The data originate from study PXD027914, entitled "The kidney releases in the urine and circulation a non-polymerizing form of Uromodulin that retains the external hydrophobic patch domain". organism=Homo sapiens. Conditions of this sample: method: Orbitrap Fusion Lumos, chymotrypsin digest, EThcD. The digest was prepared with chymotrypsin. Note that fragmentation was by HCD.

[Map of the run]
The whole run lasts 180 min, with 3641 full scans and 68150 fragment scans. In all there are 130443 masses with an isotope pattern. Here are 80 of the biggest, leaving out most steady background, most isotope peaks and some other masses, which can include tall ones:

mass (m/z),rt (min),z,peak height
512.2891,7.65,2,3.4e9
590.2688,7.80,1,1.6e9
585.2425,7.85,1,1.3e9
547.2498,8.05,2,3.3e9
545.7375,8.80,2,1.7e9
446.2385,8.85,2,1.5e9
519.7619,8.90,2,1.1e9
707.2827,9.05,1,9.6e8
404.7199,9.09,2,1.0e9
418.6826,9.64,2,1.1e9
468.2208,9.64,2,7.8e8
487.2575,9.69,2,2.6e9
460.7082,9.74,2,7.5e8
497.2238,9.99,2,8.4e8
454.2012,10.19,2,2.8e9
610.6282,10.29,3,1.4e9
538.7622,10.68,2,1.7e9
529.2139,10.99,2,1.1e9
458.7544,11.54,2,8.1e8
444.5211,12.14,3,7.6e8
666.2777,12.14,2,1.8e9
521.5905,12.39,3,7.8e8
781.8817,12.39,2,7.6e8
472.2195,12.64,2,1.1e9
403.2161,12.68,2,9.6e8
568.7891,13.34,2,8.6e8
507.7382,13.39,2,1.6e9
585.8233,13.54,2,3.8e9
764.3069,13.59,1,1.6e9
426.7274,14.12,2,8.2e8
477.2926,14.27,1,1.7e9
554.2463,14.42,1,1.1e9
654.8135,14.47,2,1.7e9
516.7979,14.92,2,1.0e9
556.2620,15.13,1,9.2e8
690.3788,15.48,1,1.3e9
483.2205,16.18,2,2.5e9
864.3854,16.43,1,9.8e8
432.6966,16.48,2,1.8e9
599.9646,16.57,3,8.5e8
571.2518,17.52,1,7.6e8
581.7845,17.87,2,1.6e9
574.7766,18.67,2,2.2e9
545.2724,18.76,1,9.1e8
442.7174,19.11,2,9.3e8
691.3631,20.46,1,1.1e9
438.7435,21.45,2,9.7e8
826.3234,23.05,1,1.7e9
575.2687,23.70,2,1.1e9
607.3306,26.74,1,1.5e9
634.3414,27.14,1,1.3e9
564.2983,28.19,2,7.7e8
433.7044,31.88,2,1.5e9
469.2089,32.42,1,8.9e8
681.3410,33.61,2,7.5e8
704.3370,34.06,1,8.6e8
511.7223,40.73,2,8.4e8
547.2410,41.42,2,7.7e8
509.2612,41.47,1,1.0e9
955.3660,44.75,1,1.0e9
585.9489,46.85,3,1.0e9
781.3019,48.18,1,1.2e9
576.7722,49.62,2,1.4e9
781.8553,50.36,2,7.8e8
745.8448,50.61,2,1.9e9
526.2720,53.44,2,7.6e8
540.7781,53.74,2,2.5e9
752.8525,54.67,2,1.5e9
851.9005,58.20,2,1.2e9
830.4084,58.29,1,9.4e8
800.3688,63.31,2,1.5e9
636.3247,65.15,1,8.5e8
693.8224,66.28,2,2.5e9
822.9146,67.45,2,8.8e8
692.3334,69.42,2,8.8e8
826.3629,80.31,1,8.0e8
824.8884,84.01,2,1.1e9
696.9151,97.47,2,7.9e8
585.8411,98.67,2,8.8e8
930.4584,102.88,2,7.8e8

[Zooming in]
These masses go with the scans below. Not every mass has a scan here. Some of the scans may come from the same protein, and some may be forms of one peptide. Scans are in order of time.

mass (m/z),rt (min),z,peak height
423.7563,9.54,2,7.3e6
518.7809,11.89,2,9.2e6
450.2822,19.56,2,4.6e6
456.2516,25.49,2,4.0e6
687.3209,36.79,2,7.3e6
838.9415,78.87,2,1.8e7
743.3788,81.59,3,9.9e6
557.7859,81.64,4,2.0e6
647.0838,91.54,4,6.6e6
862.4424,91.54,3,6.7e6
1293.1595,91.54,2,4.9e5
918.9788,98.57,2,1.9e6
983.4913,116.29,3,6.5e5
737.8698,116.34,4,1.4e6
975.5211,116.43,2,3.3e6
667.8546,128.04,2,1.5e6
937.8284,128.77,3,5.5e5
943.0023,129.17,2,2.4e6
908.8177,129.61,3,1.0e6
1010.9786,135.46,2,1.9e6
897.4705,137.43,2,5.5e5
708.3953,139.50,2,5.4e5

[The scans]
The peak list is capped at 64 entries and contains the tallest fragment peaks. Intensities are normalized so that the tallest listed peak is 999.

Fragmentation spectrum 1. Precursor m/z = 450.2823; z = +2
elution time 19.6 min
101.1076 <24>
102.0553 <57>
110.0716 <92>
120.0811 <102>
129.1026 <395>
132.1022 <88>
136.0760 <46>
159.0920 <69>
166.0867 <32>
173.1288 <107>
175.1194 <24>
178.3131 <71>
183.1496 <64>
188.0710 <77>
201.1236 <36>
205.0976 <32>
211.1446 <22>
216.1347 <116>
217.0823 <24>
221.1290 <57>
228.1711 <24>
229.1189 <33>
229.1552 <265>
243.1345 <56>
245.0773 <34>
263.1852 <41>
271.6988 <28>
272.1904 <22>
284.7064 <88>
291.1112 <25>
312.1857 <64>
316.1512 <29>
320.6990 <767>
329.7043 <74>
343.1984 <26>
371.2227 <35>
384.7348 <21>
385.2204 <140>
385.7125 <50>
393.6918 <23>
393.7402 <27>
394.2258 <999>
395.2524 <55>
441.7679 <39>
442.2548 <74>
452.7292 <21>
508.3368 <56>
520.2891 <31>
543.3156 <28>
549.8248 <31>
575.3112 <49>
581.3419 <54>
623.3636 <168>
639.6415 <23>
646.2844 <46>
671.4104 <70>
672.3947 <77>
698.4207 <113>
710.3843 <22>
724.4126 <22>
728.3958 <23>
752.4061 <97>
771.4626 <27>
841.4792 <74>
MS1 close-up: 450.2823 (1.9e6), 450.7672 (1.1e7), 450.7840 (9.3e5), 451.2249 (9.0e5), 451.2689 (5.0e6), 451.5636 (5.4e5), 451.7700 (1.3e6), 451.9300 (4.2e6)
Likeliest peptide: KVDLSKPL (high, 90%)
Source protein: 3-mercaptopyruvate sulfurtransferase (MPST, P25325)
Peak annotations: 101.1076: a_1, 132.1022: y_1, 211.1446: b_2-NH3, 228.1711: b_2, 229.1552: y_2, 343.1984: b_3, 384.7348: b_7^2+, 441.7679: precursor-NH3^2+, 543.3156: b_5, 671.4104: b_6, 672.3947: y_6, 771.4626: y_7

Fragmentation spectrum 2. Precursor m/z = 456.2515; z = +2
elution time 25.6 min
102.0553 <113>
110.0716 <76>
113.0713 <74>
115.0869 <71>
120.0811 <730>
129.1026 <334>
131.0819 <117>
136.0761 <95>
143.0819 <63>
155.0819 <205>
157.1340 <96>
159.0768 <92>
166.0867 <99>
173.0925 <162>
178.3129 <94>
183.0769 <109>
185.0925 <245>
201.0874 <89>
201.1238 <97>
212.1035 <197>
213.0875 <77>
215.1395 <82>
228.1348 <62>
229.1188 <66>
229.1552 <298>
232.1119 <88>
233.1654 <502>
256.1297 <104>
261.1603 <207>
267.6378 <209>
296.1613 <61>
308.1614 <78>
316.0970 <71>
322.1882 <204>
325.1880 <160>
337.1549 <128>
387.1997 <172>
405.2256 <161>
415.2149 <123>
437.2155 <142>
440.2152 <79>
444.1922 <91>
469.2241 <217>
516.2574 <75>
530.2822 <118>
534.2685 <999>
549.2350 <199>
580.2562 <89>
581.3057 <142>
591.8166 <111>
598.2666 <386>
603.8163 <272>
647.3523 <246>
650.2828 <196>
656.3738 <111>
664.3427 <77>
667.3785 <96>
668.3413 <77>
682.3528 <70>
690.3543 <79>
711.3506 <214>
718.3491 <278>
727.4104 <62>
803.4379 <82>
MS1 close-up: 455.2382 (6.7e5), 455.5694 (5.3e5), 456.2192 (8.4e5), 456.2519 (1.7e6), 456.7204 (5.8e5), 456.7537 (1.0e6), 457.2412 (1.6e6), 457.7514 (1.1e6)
Likeliest peptide: (ac)-AAAAKPNNL (low, 40%)
Source protein: Sorbitol dehydrogenase (SORD, Q00796), if the peptide is right
Peak annotations: 185.0925: b_2, 228.1348: b_5^2+, 229.1188: y_2-NH3, 256.1297: b_3, 440.2152: y_4-NH3, 656.3738: y_6, 727.4104: y_7

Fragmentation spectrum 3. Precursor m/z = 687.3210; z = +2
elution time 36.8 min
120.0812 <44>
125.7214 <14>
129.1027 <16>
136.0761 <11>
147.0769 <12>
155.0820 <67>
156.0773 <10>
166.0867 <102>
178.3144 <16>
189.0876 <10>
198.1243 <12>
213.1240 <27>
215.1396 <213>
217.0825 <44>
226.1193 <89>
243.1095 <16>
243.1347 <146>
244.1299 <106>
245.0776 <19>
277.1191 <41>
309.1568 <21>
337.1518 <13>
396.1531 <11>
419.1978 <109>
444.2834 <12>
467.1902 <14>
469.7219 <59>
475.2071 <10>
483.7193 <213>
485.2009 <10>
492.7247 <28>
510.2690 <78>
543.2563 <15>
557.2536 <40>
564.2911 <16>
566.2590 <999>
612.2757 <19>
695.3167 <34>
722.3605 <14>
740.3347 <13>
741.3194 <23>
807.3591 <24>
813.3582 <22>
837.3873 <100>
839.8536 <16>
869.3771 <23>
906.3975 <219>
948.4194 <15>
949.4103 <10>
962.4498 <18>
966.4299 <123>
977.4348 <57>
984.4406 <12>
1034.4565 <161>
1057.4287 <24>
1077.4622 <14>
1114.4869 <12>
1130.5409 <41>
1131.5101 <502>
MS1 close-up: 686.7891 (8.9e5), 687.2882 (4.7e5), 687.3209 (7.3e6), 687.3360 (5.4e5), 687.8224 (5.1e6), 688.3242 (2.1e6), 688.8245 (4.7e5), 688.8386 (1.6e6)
Likeliest peptide: IEPGAPRENDEF (high, 90%)
Source protein: Sorbitol dehydrogenase (SORD, Q00796)
Peak annotations: 120.0812: imm. F, 155.0820: internal PG, 166.0867: y_1, 215.1396: a_2, 217.0825: internal DE-CO, 226.1193: internal PGA, 243.1347: b_2, 245.0776: internal DE, 277.1191: y_2-H2O, 557.2536: y_10-H2O^2+, 566.2590: y_10^2+, 612.2757: internal PREND, 741.3194: internal PRENDE, 906.3975: y_7, 977.4348: y_8, 1034.4565: y_9, 1114.4869: y_10-NH3, 1131.5101: y_10

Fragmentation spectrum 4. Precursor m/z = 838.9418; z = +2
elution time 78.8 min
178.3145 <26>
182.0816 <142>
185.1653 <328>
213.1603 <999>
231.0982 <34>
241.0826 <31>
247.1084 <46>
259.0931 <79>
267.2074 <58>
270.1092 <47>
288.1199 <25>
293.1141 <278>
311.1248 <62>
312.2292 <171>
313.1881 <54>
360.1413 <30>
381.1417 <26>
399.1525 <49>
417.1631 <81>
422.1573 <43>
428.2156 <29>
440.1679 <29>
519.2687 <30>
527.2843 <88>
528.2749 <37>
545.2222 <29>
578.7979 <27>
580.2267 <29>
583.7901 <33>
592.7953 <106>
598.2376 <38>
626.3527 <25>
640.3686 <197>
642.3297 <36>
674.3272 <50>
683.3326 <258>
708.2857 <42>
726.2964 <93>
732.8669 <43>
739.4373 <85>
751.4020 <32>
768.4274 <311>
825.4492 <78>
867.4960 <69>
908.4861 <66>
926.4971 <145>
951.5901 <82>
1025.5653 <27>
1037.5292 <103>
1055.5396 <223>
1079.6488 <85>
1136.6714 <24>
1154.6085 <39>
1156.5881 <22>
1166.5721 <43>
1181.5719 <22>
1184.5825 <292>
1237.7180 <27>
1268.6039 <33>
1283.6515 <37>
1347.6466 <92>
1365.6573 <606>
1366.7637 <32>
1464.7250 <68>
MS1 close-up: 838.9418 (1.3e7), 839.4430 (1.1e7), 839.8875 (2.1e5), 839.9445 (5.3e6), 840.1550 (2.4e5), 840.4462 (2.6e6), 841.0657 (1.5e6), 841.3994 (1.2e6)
Likeliest peptide: VLVPSKDVLQGTEEY (very high, 99%)
Peak annotations: 182.0816: y_1, 185.1653: a_2, 213.1603: b_2, 231.0982: internal TE, 241.0826: internal EE-H2O, 259.0931: internal EE, 270.1092: internal GTE-H2O, 288.1199: internal GTE, 293.1141: y_2-H2O, 311.1248: y_2, 312.2292: b_3, 313.1881: internal PSK, 360.1413: internal TEE, 417.1631: internal GTEE, 422.1573: y_3-H2O, 428.2156: internal PSKD, 440.1679: y_3, 527.2843: internal PSKDV, 580.2267: y_5-H2O, 598.2376: y_5, 640.3686: internal PSKDVL, 674.3272: y_12-H2O^2+, 683.3326: y_12^2+, 708.2857: y_6-H2O, 726.2964: y_6, 732.8669: y_13^2+, 739.4373: b_7, 951.5901: b_9, 1079.6488: b_10, 1136.6714: b_11, 1181.5719: y_10, 1237.7180: b_12, 1268.6039: y_11, 1347.6466: y_12-H2O, 1365.6573: y_12, 1366.7637: b_13, 1464.7250: y_13

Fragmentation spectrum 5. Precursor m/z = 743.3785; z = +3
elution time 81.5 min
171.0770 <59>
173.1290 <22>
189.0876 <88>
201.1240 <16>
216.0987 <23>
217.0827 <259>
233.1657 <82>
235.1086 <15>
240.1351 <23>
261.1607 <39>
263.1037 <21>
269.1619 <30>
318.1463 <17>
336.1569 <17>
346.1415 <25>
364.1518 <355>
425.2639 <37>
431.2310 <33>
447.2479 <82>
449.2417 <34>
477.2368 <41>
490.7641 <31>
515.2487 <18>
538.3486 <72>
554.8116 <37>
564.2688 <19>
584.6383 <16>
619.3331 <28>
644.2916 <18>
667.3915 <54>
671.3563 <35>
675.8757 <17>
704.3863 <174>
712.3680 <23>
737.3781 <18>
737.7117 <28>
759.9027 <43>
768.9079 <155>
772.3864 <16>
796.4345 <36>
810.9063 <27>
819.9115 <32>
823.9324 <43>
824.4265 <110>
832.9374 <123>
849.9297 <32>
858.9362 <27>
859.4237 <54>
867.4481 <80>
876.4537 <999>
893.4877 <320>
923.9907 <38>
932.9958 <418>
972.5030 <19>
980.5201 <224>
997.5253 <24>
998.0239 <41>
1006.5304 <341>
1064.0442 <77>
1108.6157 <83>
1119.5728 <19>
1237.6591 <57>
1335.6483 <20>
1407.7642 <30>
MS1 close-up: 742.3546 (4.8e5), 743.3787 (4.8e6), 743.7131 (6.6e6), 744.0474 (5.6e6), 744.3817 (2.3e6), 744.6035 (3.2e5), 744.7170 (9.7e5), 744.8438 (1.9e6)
Likeliest peptide: TDFLSQEGLEKSPEEIRHL (very high, 99%)
Source protein: 3-mercaptopyruvate sulfurtransferase (MPST, P25325)
Peak annotations: 173.1290: internal LS-CO, 189.0876: a_2, 201.1240: internal LS, 216.0987: internal SQ, 217.0827: b_2, 233.1657: internal FL-CO, 235.1086: internal DF-CO, 261.1607: internal FL, 263.1037: internal DF, 269.1619: y_2, 336.1569: a_3, 346.1415: b_3-H2O, 364.1518: b_3, 425.2639: y_3, 447.2479: y_7^2+, 449.2417: a_4, 477.2368: b_4, 490.7641: y_8^2+, 538.3486: y_4, 554.8116: y_9^2+, 564.2688: b_5, 619.3331: y_10^2+, 667.3915: y_5, 671.3563: y_17^3+, 675.8757: y_11^2+, 704.3863: y_12^2+, 737.3781: precursor-H2O^3+, 737.7117: precursor-NH3^3+, 759.9027: y_13-H2O^2+, 768.9079: y_13^2+, 796.4345: y_6, 823.9324: y_14-H2O^2+, 824.4265: y_14-NH3^2+, 832.9374: y_14^2+, 867.4481: y_15-H2O^2+, 876.4537: y_15^2+, 893.4877: y_7, 923.9907: y_16-H2O^2+, 932.9958: y_16^2+, 980.5201: y_8, 997.5253: y_17-H2O^2+, 998.0239: y_17-NH3^2+, 1006.5304: y_17^2+, 1064.0442: y_18^2+, 1108.6157: y_9, 1237.6591: y_10, 1335.6483: b_12, 1407.7642: y_12

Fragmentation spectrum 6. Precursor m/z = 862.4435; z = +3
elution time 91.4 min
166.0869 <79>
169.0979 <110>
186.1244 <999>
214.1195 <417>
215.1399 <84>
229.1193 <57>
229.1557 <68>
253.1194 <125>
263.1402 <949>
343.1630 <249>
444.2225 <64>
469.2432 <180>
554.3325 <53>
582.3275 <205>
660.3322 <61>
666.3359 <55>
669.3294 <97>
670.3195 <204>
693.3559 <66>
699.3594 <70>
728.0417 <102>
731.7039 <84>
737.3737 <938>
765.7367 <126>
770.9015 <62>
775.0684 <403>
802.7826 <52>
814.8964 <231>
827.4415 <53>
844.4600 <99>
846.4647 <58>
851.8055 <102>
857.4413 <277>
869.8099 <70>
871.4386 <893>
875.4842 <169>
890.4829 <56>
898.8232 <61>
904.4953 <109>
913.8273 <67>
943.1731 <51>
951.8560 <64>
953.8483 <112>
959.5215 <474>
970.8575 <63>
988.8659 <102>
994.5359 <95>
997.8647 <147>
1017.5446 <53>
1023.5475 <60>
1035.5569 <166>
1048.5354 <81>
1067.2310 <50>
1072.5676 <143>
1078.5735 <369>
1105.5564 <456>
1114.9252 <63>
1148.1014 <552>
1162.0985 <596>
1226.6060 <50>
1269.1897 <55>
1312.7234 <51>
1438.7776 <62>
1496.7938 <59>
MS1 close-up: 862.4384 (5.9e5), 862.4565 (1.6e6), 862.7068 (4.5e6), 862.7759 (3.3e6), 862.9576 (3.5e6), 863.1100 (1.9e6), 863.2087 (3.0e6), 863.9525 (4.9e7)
Likeliest peptide: RGTEPEPRDGIEPGHIPGTVNIPF (high, 90%)
Source protein: 3-mercaptopyruvate sulfurtransferase (MPST, P25325)
Peak annotations: 166.0869: y_1, 263.1402: y_2, 444.2225: b_4, 469.2432: internal PGTVN, 582.3275: internal PGTVNI, 669.3294: b_12^2+, 670.3195: b_6, 814.8964: b_15^2+, 827.4415: y_8-NH3, 844.4600: y_8, 871.4386: b_16^2+, 1048.5354: b_20^2+, 1105.5564: b_21^2+, 1162.0985: b_22^2+

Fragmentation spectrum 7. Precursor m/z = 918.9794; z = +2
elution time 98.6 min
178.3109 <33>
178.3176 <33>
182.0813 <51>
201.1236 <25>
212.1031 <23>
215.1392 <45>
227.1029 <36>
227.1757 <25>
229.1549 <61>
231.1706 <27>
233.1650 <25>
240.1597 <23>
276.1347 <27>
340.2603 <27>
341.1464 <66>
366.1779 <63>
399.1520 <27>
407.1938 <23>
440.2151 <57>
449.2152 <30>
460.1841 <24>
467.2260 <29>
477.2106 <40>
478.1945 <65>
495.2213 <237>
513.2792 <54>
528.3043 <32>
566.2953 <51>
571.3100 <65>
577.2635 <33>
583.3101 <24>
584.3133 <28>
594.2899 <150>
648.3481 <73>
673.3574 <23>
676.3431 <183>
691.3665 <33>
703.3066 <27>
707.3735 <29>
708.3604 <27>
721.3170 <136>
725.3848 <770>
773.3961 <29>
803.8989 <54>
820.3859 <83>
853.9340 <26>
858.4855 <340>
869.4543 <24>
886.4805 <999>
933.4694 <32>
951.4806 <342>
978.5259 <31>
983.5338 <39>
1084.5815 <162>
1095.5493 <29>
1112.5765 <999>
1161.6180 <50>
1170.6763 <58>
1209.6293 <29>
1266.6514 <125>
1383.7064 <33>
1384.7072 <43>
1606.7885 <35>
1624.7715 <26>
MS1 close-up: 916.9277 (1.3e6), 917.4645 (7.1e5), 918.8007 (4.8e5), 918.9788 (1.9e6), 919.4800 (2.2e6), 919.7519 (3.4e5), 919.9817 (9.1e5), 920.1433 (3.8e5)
Likeliest peptide: RLENYPIPEPGPNEVL (very high, 99%)
Source protein: Sorbitol dehydrogenase (SORD, Q00796)
Peak annotations: 212.1031: internal PN, 227.1029: internal PE, 231.1706: y_2, 341.1464: internal PNE, 366.1779: internal PGPN, 440.2151: internal PNEV, 495.2213: internal PGPNE, 513.2792: b_4, 571.3100: y_5, 594.2899: internal PGPNEV, 648.3481: a_5, 676.3431: b_5, 707.3735: y_7-H2O, 708.3604: y_7-NH3, 725.3848: y_7, 773.3961: b_6, 803.8989: b_14^2+, 858.4855: a_7, 869.4543: b_7-NH3, 886.4805: b_7, 933.4694: y_9-H2O, 951.4806: y_9, 983.5338: b_8, 1084.5815: a_9, 1095.5493: b_9-NH3, 1112.5765: b_9, 1161.6180: y_11, 1209.6293: b_10, 1266.6514: b_11, 1606.7885: b_14

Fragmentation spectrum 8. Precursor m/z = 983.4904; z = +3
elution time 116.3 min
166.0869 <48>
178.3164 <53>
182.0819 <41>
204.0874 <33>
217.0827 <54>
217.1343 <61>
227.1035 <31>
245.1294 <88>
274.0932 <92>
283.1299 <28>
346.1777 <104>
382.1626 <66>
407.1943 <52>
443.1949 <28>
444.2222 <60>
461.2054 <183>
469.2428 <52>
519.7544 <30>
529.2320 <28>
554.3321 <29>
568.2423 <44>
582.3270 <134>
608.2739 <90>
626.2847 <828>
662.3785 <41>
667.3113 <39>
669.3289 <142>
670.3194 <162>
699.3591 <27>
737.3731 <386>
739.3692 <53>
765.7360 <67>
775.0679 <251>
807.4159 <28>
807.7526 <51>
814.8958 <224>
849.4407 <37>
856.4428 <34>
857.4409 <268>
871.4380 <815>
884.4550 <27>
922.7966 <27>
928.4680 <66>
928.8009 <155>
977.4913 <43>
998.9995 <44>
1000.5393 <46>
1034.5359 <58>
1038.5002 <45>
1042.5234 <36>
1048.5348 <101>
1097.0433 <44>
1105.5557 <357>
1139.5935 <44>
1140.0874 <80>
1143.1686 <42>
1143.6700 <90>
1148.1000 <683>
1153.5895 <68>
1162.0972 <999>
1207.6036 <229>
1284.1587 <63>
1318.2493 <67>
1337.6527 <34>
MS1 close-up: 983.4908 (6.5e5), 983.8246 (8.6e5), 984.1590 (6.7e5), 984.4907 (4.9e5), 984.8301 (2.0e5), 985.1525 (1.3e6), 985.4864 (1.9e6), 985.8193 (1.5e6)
Against scan 6, the neutral mass is about 363.14 Da heavier. Shared peaks include scan 6's b_6, b_12^2+, b_15^2+, b_16^2+, b_20^2+, b_21^2+, b_22^2+ and y_1. Moved by the same mass: scan 6's y_2 to 626.2847 (y_5 here), y_8 to 1207.6036 (y_11 here).
Likeliest peptide: RGTEPEPRDGIEPGHIPGTVNIPFTDF (very high, 99%)
Source protein: 3-mercaptopyruvate sulfurtransferase (MPST, P25325)
Peak annotations: 166.0869: y_1, 217.0827: internal TD, 217.1343: internal PF-CO, 227.1035: internal EP, 245.1294: internal PF, 346.1777: internal PFT, 382.1626: y_3, 444.2222: b_4, 461.2054: internal PFTD, 469.2428: internal PGTVN, 519.7544: b_9^2+, 529.2320: y_4, 582.3270: internal PGTVNI, 608.2739: y_5-H2O, 626.2847: y_5, 669.3289: b_12^2+, 670.3194: b_6, 739.3692: y_6, 814.8958: b_15^2+, 871.4380: b_16^2+, 977.4913: precursor-H2O^3+, 998.9995: b_19^2+, 1038.5002: b_9, 1048.5348: b_20^2+, 1097.0433: b_21-NH3^2+, 1105.5557: b_21^2+, 1140.0874: y_21^2+, 1153.5895: b_22-NH3^2+, 1162.0972: b_22^2+, 1207.6036: y_11, 1284.1587: b_24^2+, 1337.6527: b_12

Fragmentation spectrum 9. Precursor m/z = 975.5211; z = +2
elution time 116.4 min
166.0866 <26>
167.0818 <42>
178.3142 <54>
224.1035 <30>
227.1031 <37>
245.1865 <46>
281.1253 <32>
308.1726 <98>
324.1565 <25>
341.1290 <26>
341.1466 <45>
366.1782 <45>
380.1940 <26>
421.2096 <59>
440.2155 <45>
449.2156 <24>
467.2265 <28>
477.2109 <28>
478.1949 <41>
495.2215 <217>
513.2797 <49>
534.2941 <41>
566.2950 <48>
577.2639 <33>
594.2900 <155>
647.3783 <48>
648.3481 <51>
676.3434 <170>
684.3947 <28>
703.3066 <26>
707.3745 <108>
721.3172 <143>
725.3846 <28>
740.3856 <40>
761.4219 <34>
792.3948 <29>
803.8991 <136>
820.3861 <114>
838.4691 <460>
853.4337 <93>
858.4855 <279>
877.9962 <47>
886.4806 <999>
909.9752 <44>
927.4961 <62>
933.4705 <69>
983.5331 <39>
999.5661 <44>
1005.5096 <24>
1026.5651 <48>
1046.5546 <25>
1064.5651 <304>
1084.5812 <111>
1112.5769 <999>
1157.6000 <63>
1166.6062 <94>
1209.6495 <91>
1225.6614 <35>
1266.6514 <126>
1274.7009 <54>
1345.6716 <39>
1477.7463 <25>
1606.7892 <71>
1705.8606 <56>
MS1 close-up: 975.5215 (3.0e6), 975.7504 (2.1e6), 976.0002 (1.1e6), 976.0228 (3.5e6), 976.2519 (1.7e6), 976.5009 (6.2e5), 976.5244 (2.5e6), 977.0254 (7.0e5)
Compared with scan 7, the neutral mass is about 113.08 Da heavier. Shared peaks include scan 7's b_4, b_5, b_7, b_8, b_9, b_11, b_14 and b_14^2+. Shifted by that mass: scan 7's y_5 to 684.3947 (y_6 here), y_7 to 838.4691 (y_8 here), y_9 to 1064.5651 (y_10 here), y_11 to 1274.7009 (y_12 here).
Likeliest peptide: RLENYPIPEPGPNEVLL (very high, 99%)
Source protein: Sorbitol dehydrogenase (SORD, Q00796)
Peak annotations: 227.1031: internal PE, 245.1865: y_2, 324.1565: internal PEP, 341.1466: internal PNE, 366.1782: internal PGPN, 440.2155: internal PNEV, 495.2215: internal PGPNE, 513.2797: b_4, 534.2941: internal PIPEP, 594.2900: internal PGPNEV, 648.3481: a_5, 676.3434: b_5, 684.3947: y_6, 803.8991: b_14^2+, 838.4691: y_8, 853.4337: b_15^2+, 858.4855: a_7, 886.4806: b_7, 909.9752: b_16^2+, 983.5331: b_8, 1046.5546: y_10-H2O, 1064.5651: y_10, 1084.5812: a_9, 1112.5769: b_9, 1266.6514: b_11, 1274.7009: y_12, 1477.7463: b_13, 1606.7892: b_14, 1705.8606: b_15

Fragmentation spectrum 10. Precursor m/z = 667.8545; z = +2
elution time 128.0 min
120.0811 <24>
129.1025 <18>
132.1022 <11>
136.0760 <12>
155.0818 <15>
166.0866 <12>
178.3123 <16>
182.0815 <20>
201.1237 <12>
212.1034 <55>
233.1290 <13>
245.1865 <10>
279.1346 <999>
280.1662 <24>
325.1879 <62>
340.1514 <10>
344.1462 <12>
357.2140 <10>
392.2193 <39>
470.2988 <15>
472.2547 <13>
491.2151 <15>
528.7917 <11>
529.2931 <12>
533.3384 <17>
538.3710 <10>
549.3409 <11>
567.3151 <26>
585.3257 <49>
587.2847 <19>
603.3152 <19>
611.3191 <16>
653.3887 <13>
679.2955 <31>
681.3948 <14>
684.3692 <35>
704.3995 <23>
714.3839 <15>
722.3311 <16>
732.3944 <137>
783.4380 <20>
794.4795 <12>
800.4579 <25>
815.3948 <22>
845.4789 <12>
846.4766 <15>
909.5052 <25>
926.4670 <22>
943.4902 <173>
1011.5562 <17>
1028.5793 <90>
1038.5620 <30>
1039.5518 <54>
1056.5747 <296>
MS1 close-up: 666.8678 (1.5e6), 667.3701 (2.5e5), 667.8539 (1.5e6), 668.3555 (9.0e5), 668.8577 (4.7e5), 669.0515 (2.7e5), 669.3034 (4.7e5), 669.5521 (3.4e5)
Likeliest peptide: KLDLDFPNLPY (very high, 99%)
Source protein: Glutathione S-transferase Mu 3 (GSTM3, P21266)
Peak annotations: 120.0811: imm. F, 136.0760: imm. Y, 182.0815: y_1, 212.1034: internal PN, 279.1346: y_2, 325.1879: internal PNL, 344.1462: internal DLD, 357.2140: b_3, 392.2193: y_3, 470.2988: b_4, 472.2547: internal FPNL, 491.2151: internal DLDF, 528.7917: b_9^2+, 529.2931: b_9^2+ M+1, 567.3151: b_5-H2O, 585.3257: b_5, 603.3152: y_5, 704.3995: a_6, 714.3839: b_6-H2O, 732.3944: b_6, 926.4670: b_8-NH3, 943.4902: b_8, 1028.5793: a_9, 1038.5620: b_9-H2O, 1039.5518: b_9-NH3, 1056.5747: b_9

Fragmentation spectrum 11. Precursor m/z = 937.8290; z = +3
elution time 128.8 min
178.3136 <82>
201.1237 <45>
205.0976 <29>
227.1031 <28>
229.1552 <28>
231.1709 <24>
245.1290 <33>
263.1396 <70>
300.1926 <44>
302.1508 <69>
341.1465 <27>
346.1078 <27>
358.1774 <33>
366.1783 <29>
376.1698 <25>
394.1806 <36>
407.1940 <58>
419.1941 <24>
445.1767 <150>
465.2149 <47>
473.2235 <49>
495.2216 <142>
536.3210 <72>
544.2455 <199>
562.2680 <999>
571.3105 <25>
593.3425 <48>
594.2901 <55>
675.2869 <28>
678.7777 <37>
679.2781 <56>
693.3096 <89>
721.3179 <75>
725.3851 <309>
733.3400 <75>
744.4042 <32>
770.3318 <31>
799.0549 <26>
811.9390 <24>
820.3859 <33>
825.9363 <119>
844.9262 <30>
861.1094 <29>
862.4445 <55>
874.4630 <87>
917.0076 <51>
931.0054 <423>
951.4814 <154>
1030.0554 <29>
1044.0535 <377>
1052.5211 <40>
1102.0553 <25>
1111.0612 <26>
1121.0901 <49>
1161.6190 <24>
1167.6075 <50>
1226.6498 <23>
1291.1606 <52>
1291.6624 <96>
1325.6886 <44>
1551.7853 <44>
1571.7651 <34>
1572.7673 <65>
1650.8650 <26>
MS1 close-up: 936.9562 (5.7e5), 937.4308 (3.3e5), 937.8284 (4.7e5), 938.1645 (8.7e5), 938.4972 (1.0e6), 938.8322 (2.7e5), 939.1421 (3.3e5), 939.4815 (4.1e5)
Relative to scan 7, this peptide measures about 974.52 Da heavier. Shared peaks include scan 7's y_2, y_5, y_7, y_9 and y_11. Moved by the same mass, divided by the ion's charge: scan 7's b_5 to 1650.8650 (b_15 here), b_14^2+ to 1291.1606 (b_24^2+ here).
Likeliest peptide: SLVVHGPGDLRLENYPIPEPGPNEVL (very high, 99%)
Source protein: Sorbitol dehydrogenase (SORD, Q00796)
Peak annotations: 201.1237: b_2, 231.1709: y_2, 300.1926: b_3, 341.1465: internal PNE, 366.1783: internal PGPN, 495.2216: internal PGPNE, 536.3210: b_5, 571.3105: y_5, 593.3425: b_6, 594.2901: internal PGPNEV, 725.3851: y_7, 744.4042: b_14^2+, 825.9363: b_15^2+, 862.4445: b_9, 874.4630: b_16^2+, 931.0054: b_17^2+, 951.4814: y_9, 1044.0535: b_19^2+, 1121.0901: b_21^2+, 1161.6190: y_11, 1226.6498: b_23^2+, 1291.1606: b_24^2+, 1291.6624: b_24^2+ M+1, 1650.8650: b_15

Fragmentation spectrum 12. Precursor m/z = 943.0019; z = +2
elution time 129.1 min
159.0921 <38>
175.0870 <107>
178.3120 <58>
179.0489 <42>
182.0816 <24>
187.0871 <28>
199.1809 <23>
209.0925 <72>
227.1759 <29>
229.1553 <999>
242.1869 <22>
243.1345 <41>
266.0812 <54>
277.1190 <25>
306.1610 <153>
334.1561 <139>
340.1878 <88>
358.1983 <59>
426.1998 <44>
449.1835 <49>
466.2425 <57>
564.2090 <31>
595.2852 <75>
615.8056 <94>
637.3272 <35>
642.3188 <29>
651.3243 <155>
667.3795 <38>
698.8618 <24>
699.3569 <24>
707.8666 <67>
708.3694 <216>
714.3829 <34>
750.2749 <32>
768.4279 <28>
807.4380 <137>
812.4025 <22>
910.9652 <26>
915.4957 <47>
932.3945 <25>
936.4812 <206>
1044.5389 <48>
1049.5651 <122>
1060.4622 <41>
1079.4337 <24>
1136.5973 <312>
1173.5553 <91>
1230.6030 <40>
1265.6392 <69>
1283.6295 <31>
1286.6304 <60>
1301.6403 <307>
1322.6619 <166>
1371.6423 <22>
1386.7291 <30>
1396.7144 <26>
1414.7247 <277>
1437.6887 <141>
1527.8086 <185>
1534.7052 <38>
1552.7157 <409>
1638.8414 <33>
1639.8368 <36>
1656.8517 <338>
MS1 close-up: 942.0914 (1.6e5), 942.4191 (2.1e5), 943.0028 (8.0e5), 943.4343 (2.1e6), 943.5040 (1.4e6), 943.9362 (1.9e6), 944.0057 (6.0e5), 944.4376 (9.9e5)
Likeliest peptide: KLPDNVTFEEGALIEPL (very high, 99%)
Source protein: Sorbitol dehydrogenase (SORD, Q00796)
Peak annotations: 199.1809: internal LI-CO, 227.1759: internal LI, 229.1553: y_2, 242.1869: b_2, 243.1345: internal IE, 277.1190: internal FE, 340.1878: y_3-H2O, 358.1983: y_3, 426.1998: internal PDNV, 615.8056: b_11^2+, 642.3188: b_12-H2O^2+, 651.3243: b_12^2+, 667.3795: b_6, 698.8618: b_13-H2O^2+, 699.3569: b_13-NH3^2+, 707.8666: b_13^2+, 768.4279: b_7, 915.4957: b_8, 1044.5389: b_9, 1230.6030: b_11, 1283.6295: b_12-H2O, 1301.6403: b_12, 1386.7291: a_13, 1396.7144: b_13-H2O, 1414.7247: b_13, 1527.8086: b_14, 1638.8414: b_15-H2O, 1639.8368: b_15-NH3, 1656.8517: b_15

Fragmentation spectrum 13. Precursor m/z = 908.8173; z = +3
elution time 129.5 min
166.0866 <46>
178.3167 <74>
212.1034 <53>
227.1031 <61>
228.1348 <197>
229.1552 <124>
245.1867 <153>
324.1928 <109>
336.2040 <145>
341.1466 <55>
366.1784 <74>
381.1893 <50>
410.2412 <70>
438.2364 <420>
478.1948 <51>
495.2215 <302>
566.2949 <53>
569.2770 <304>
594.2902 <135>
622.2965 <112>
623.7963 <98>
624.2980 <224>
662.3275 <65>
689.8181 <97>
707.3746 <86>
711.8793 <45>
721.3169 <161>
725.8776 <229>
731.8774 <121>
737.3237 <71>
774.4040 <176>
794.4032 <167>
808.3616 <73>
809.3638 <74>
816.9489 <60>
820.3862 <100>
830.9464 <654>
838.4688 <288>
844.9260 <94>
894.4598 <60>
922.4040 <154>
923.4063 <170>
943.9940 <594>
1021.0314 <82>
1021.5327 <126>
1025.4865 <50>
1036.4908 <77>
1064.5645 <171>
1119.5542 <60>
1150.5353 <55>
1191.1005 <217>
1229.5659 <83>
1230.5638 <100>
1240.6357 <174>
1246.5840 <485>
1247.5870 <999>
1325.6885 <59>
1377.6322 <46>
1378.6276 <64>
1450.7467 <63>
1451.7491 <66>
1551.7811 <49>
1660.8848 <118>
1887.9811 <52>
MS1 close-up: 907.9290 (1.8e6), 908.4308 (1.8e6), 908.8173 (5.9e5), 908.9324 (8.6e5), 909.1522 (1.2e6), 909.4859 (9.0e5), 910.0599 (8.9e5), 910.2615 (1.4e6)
Relative to scan 9, this peptide measures about 774.40 Da heavier. The peaks in common include that scan's y_2, y_8 and y_10. Moved by the same mass, divided by the ion's charge: that scan's b_5 to 1450.7467 (b_13 here), b_7 to 1660.8848 (b_15 here), b_14^2+ to 1191.1005 (b_22^2+ here), b_15^2+ to 1240.6357 (b_23^2+ here).
Likeliest peptide: VVHGPGDLRLENYPIPEPGPNEVLL (high, 90%)
Source protein: Sorbitol dehydrogenase (SORD, Q00796)
Peak annotations: 212.1034: internal GPG, 245.1867: y_2, 336.2040: b_3, 341.1466: internal PNE, 366.1784: internal PGPN, 495.2215: internal PGPNE, 594.2902: internal PGPNEV, 662.3275: b_7, 725.8776: b_13^2+, 774.4040: b_14^2+, 830.9464: b_15^2+, 838.4688: y_8, 943.9940: b_17^2+, 1021.0314: b_19^2+, 1021.5327: b_19^2+ M+1, 1064.5645: y_10, 1191.1005: b_22^2+, 1240.6357: b_23^2+, 1450.7467: b_13, 1451.7491: b_13 M+1, 1660.8848: b_15

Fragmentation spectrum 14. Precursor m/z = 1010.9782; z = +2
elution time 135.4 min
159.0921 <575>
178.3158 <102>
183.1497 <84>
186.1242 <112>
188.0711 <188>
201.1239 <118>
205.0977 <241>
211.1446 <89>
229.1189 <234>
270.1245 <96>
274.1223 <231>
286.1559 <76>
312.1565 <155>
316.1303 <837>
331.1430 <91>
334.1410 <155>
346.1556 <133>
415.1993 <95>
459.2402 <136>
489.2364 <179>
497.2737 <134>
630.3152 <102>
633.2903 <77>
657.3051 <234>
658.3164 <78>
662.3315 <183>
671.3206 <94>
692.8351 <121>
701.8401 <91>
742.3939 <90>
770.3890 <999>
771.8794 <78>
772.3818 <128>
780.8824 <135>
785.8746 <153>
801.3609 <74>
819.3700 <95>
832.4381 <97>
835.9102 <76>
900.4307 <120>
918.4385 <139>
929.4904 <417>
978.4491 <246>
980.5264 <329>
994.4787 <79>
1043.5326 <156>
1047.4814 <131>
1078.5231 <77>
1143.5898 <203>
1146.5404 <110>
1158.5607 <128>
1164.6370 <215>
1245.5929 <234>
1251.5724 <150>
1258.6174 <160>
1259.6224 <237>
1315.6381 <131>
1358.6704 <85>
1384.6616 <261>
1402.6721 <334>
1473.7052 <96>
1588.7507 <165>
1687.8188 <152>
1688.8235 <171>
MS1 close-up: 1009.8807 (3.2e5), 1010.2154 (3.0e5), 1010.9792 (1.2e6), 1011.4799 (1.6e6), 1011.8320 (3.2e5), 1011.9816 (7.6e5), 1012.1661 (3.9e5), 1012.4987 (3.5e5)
Likeliest peptide: LC(cam)GKPDVPIYDGSWVEW (very high, 99%)
Source protein: 3-mercaptopyruvate sulfurtransferase (MPST, P25325)
Peak annotations: 159.0921: imm. W, 183.1497: internal PI-CO, 186.1242: internal GK, 201.1239: internal VE-CO, 205.0977: y_1, 211.1446: internal PI, 229.1189: internal VE, 274.1223: b_2, 286.1559: internal WV, 312.1565: internal PDV, 316.1303: y_2-H2O, 331.1430: b_3, 334.1410: y_2, 346.1556: internal C(cam)GK, 415.1993: y_3-H2O, 459.2402: b_4, 489.2364: internal PIYD, 633.2903: internal PIYDGS, 671.3206: b_6, 692.8351: b_13-H2O^2+, 701.8401: b_13^2+, 742.3939: a_7, 770.3890: b_7, 785.8746: b_14-H2O^2+, 980.5264: b_9, 1143.5898: b_10, 1251.5724: y_10, 1258.6174: b_11, 1259.6224: b_11 M+1, 1315.6381: b_12, 1384.6616: b_13-H2O, 1402.6721: b_13, 1588.7507: b_14, 1687.8188: b_15, 1688.8235: b_15 M+1

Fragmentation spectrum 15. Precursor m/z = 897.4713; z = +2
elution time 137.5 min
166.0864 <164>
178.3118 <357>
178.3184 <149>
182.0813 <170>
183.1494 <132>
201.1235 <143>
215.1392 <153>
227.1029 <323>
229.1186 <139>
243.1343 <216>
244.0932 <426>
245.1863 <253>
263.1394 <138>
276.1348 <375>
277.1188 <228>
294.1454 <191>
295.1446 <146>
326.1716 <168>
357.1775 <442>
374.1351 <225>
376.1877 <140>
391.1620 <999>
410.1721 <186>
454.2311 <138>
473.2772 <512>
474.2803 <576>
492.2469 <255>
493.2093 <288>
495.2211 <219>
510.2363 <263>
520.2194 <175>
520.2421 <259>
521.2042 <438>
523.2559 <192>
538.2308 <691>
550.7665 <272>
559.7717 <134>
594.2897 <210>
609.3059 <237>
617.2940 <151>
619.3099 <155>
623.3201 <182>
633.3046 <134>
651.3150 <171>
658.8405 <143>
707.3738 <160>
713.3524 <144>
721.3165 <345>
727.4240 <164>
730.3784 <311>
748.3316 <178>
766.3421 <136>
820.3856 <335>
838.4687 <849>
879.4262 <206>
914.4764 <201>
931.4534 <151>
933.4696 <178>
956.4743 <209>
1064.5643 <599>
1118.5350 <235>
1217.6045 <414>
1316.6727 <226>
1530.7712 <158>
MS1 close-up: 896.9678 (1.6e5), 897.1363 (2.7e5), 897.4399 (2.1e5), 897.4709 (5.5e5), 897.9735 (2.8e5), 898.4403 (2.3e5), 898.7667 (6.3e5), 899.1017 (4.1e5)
Against scan 9, this peptide measures about 156.10 Da lighter. Recurring here: that scan's y_2, y_8 and y_10. Moved by the same mass: scan 9's b_4 to 357.1775 (b_3 here), b_5 to 520.2421 (b_4 here), b_7 to 730.3784 (b_6 here), b_9 to 956.4743 (b_8 here).
Likeliest peptide: LENYPIPEPGPNEVLL (high, 90%)
Source protein: Sorbitol dehydrogenase (SORD, Q00796)
Peak annotations: 215.1392: a_2, 243.1343: b_2, 245.1863: y_2, 357.1775: b_3, 492.2469: a_4, 495.2211: internal PGPNE, 520.2421: b_4, 594.2897: internal PGPNEV, 617.2940: b_5, 713.3524: b_6-NH3, 730.3784: b_6, 838.4687: y_8, 956.4743: b_8, 1064.5643: y_10

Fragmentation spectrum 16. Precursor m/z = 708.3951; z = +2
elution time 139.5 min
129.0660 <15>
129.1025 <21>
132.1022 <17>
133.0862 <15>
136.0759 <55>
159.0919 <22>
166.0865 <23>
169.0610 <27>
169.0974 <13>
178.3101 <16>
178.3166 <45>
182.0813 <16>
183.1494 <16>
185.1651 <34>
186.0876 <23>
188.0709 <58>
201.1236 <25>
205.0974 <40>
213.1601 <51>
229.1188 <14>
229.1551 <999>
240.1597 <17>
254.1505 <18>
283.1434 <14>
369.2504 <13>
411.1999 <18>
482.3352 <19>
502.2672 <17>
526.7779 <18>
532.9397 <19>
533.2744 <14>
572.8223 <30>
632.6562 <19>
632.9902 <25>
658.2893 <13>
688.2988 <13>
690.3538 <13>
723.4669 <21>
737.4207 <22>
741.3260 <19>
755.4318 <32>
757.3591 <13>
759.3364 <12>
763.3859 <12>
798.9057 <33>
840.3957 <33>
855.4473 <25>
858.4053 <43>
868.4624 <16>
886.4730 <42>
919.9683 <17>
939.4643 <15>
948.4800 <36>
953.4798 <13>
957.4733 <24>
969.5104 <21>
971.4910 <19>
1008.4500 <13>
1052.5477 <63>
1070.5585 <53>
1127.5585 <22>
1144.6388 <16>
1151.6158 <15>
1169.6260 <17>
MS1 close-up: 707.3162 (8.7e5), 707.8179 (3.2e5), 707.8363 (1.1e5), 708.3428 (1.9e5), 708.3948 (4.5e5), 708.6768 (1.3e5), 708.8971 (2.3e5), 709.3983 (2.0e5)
Likeliest peptide: VLVGLGSEMTTVPL (very high, 99%)
Source protein: Sorbitol dehydrogenase (SORD, Q00796)
Peak annotations: 132.1022: y_1, 185.1651: a_2, 201.1236: internal TV, 213.1601: b_2, 229.1551: y_2, 369.2504: b_4, 482.3352: b_5, 737.4207: b_8-H2O, 755.4318: b_8, 868.4624: b_9-H2O, 886.4730: b_9, 969.5104: b_10-H2O, 1070.5585: b_11-H2O, 1169.6260: b_12-H2O

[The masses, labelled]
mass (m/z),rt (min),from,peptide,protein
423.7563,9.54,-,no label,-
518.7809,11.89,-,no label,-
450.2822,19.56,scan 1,KVDLSKPL,MPST
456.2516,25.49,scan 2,(ac)-AAAAKPNNL (only a guess),"SORD, if the peptide is right"
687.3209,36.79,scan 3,IEPGAPRENDEF,SORD
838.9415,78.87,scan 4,VLVPSKDVLQGTEEY,-
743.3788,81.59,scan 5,TDFLSQEGLEKSPEEIRHL,MPST
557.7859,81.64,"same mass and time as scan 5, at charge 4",TDFLSQEGLEKSPEEIRHL,MPST
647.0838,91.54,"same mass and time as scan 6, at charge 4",RGTEPEPRDGIEPGHIPGTVNIPF,MPST
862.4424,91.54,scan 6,RGTEPEPRDGIEPGHIPGTVNIPF,MPST
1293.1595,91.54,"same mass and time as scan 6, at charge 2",RGTEPEPRDGIEPGHIPGTVNIPF,MPST
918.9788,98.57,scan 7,RLENYPIPEPGPNEVL,SORD
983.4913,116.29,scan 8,RGTEPEPRDGIEPGHIPGTVNIPFTDF,MPST
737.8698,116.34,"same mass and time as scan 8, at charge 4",RGTEPEPRDGIEPGHIPGTVNIPFTDF,MPST
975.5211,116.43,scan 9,RLENYPIPEPGPNEVLL,SORD
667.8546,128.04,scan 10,KLDLDFPNLPY,GSTM3
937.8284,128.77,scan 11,SLVVHGPGDLRLENYPIPEPGPNEVL,SORD
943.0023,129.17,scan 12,KLPDNVTFEEGALIEPL,SORD
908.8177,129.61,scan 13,VVHGPGDLRLENYPIPEPGPNEVLL,SORD
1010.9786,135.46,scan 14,LC(cam)GKPDVPIYDGSWVEW,MPST
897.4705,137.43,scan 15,LENYPIPEPGPNEVLL,SORD
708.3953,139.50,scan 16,VLVGLGSEMTTVPL,SORD

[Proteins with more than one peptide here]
- Scans 1, 5, 6, 8 and 14: 5 peptides of 3-mercaptopyruvate sulfurtransferase (MPST, P25325). These scans cover residues 190-232, 237-244 and 263-279 of its 297 residues.
- Scans 3, 7, 9, 11, 12, 13, 15 and 16: 8 peptides of Sorbitol dehydrogenase (SORD, Q00796). These scans cover residues 11-37, 94-105, 142-158 and 271-284 of its 357 residues. Scan 2 may belong here too.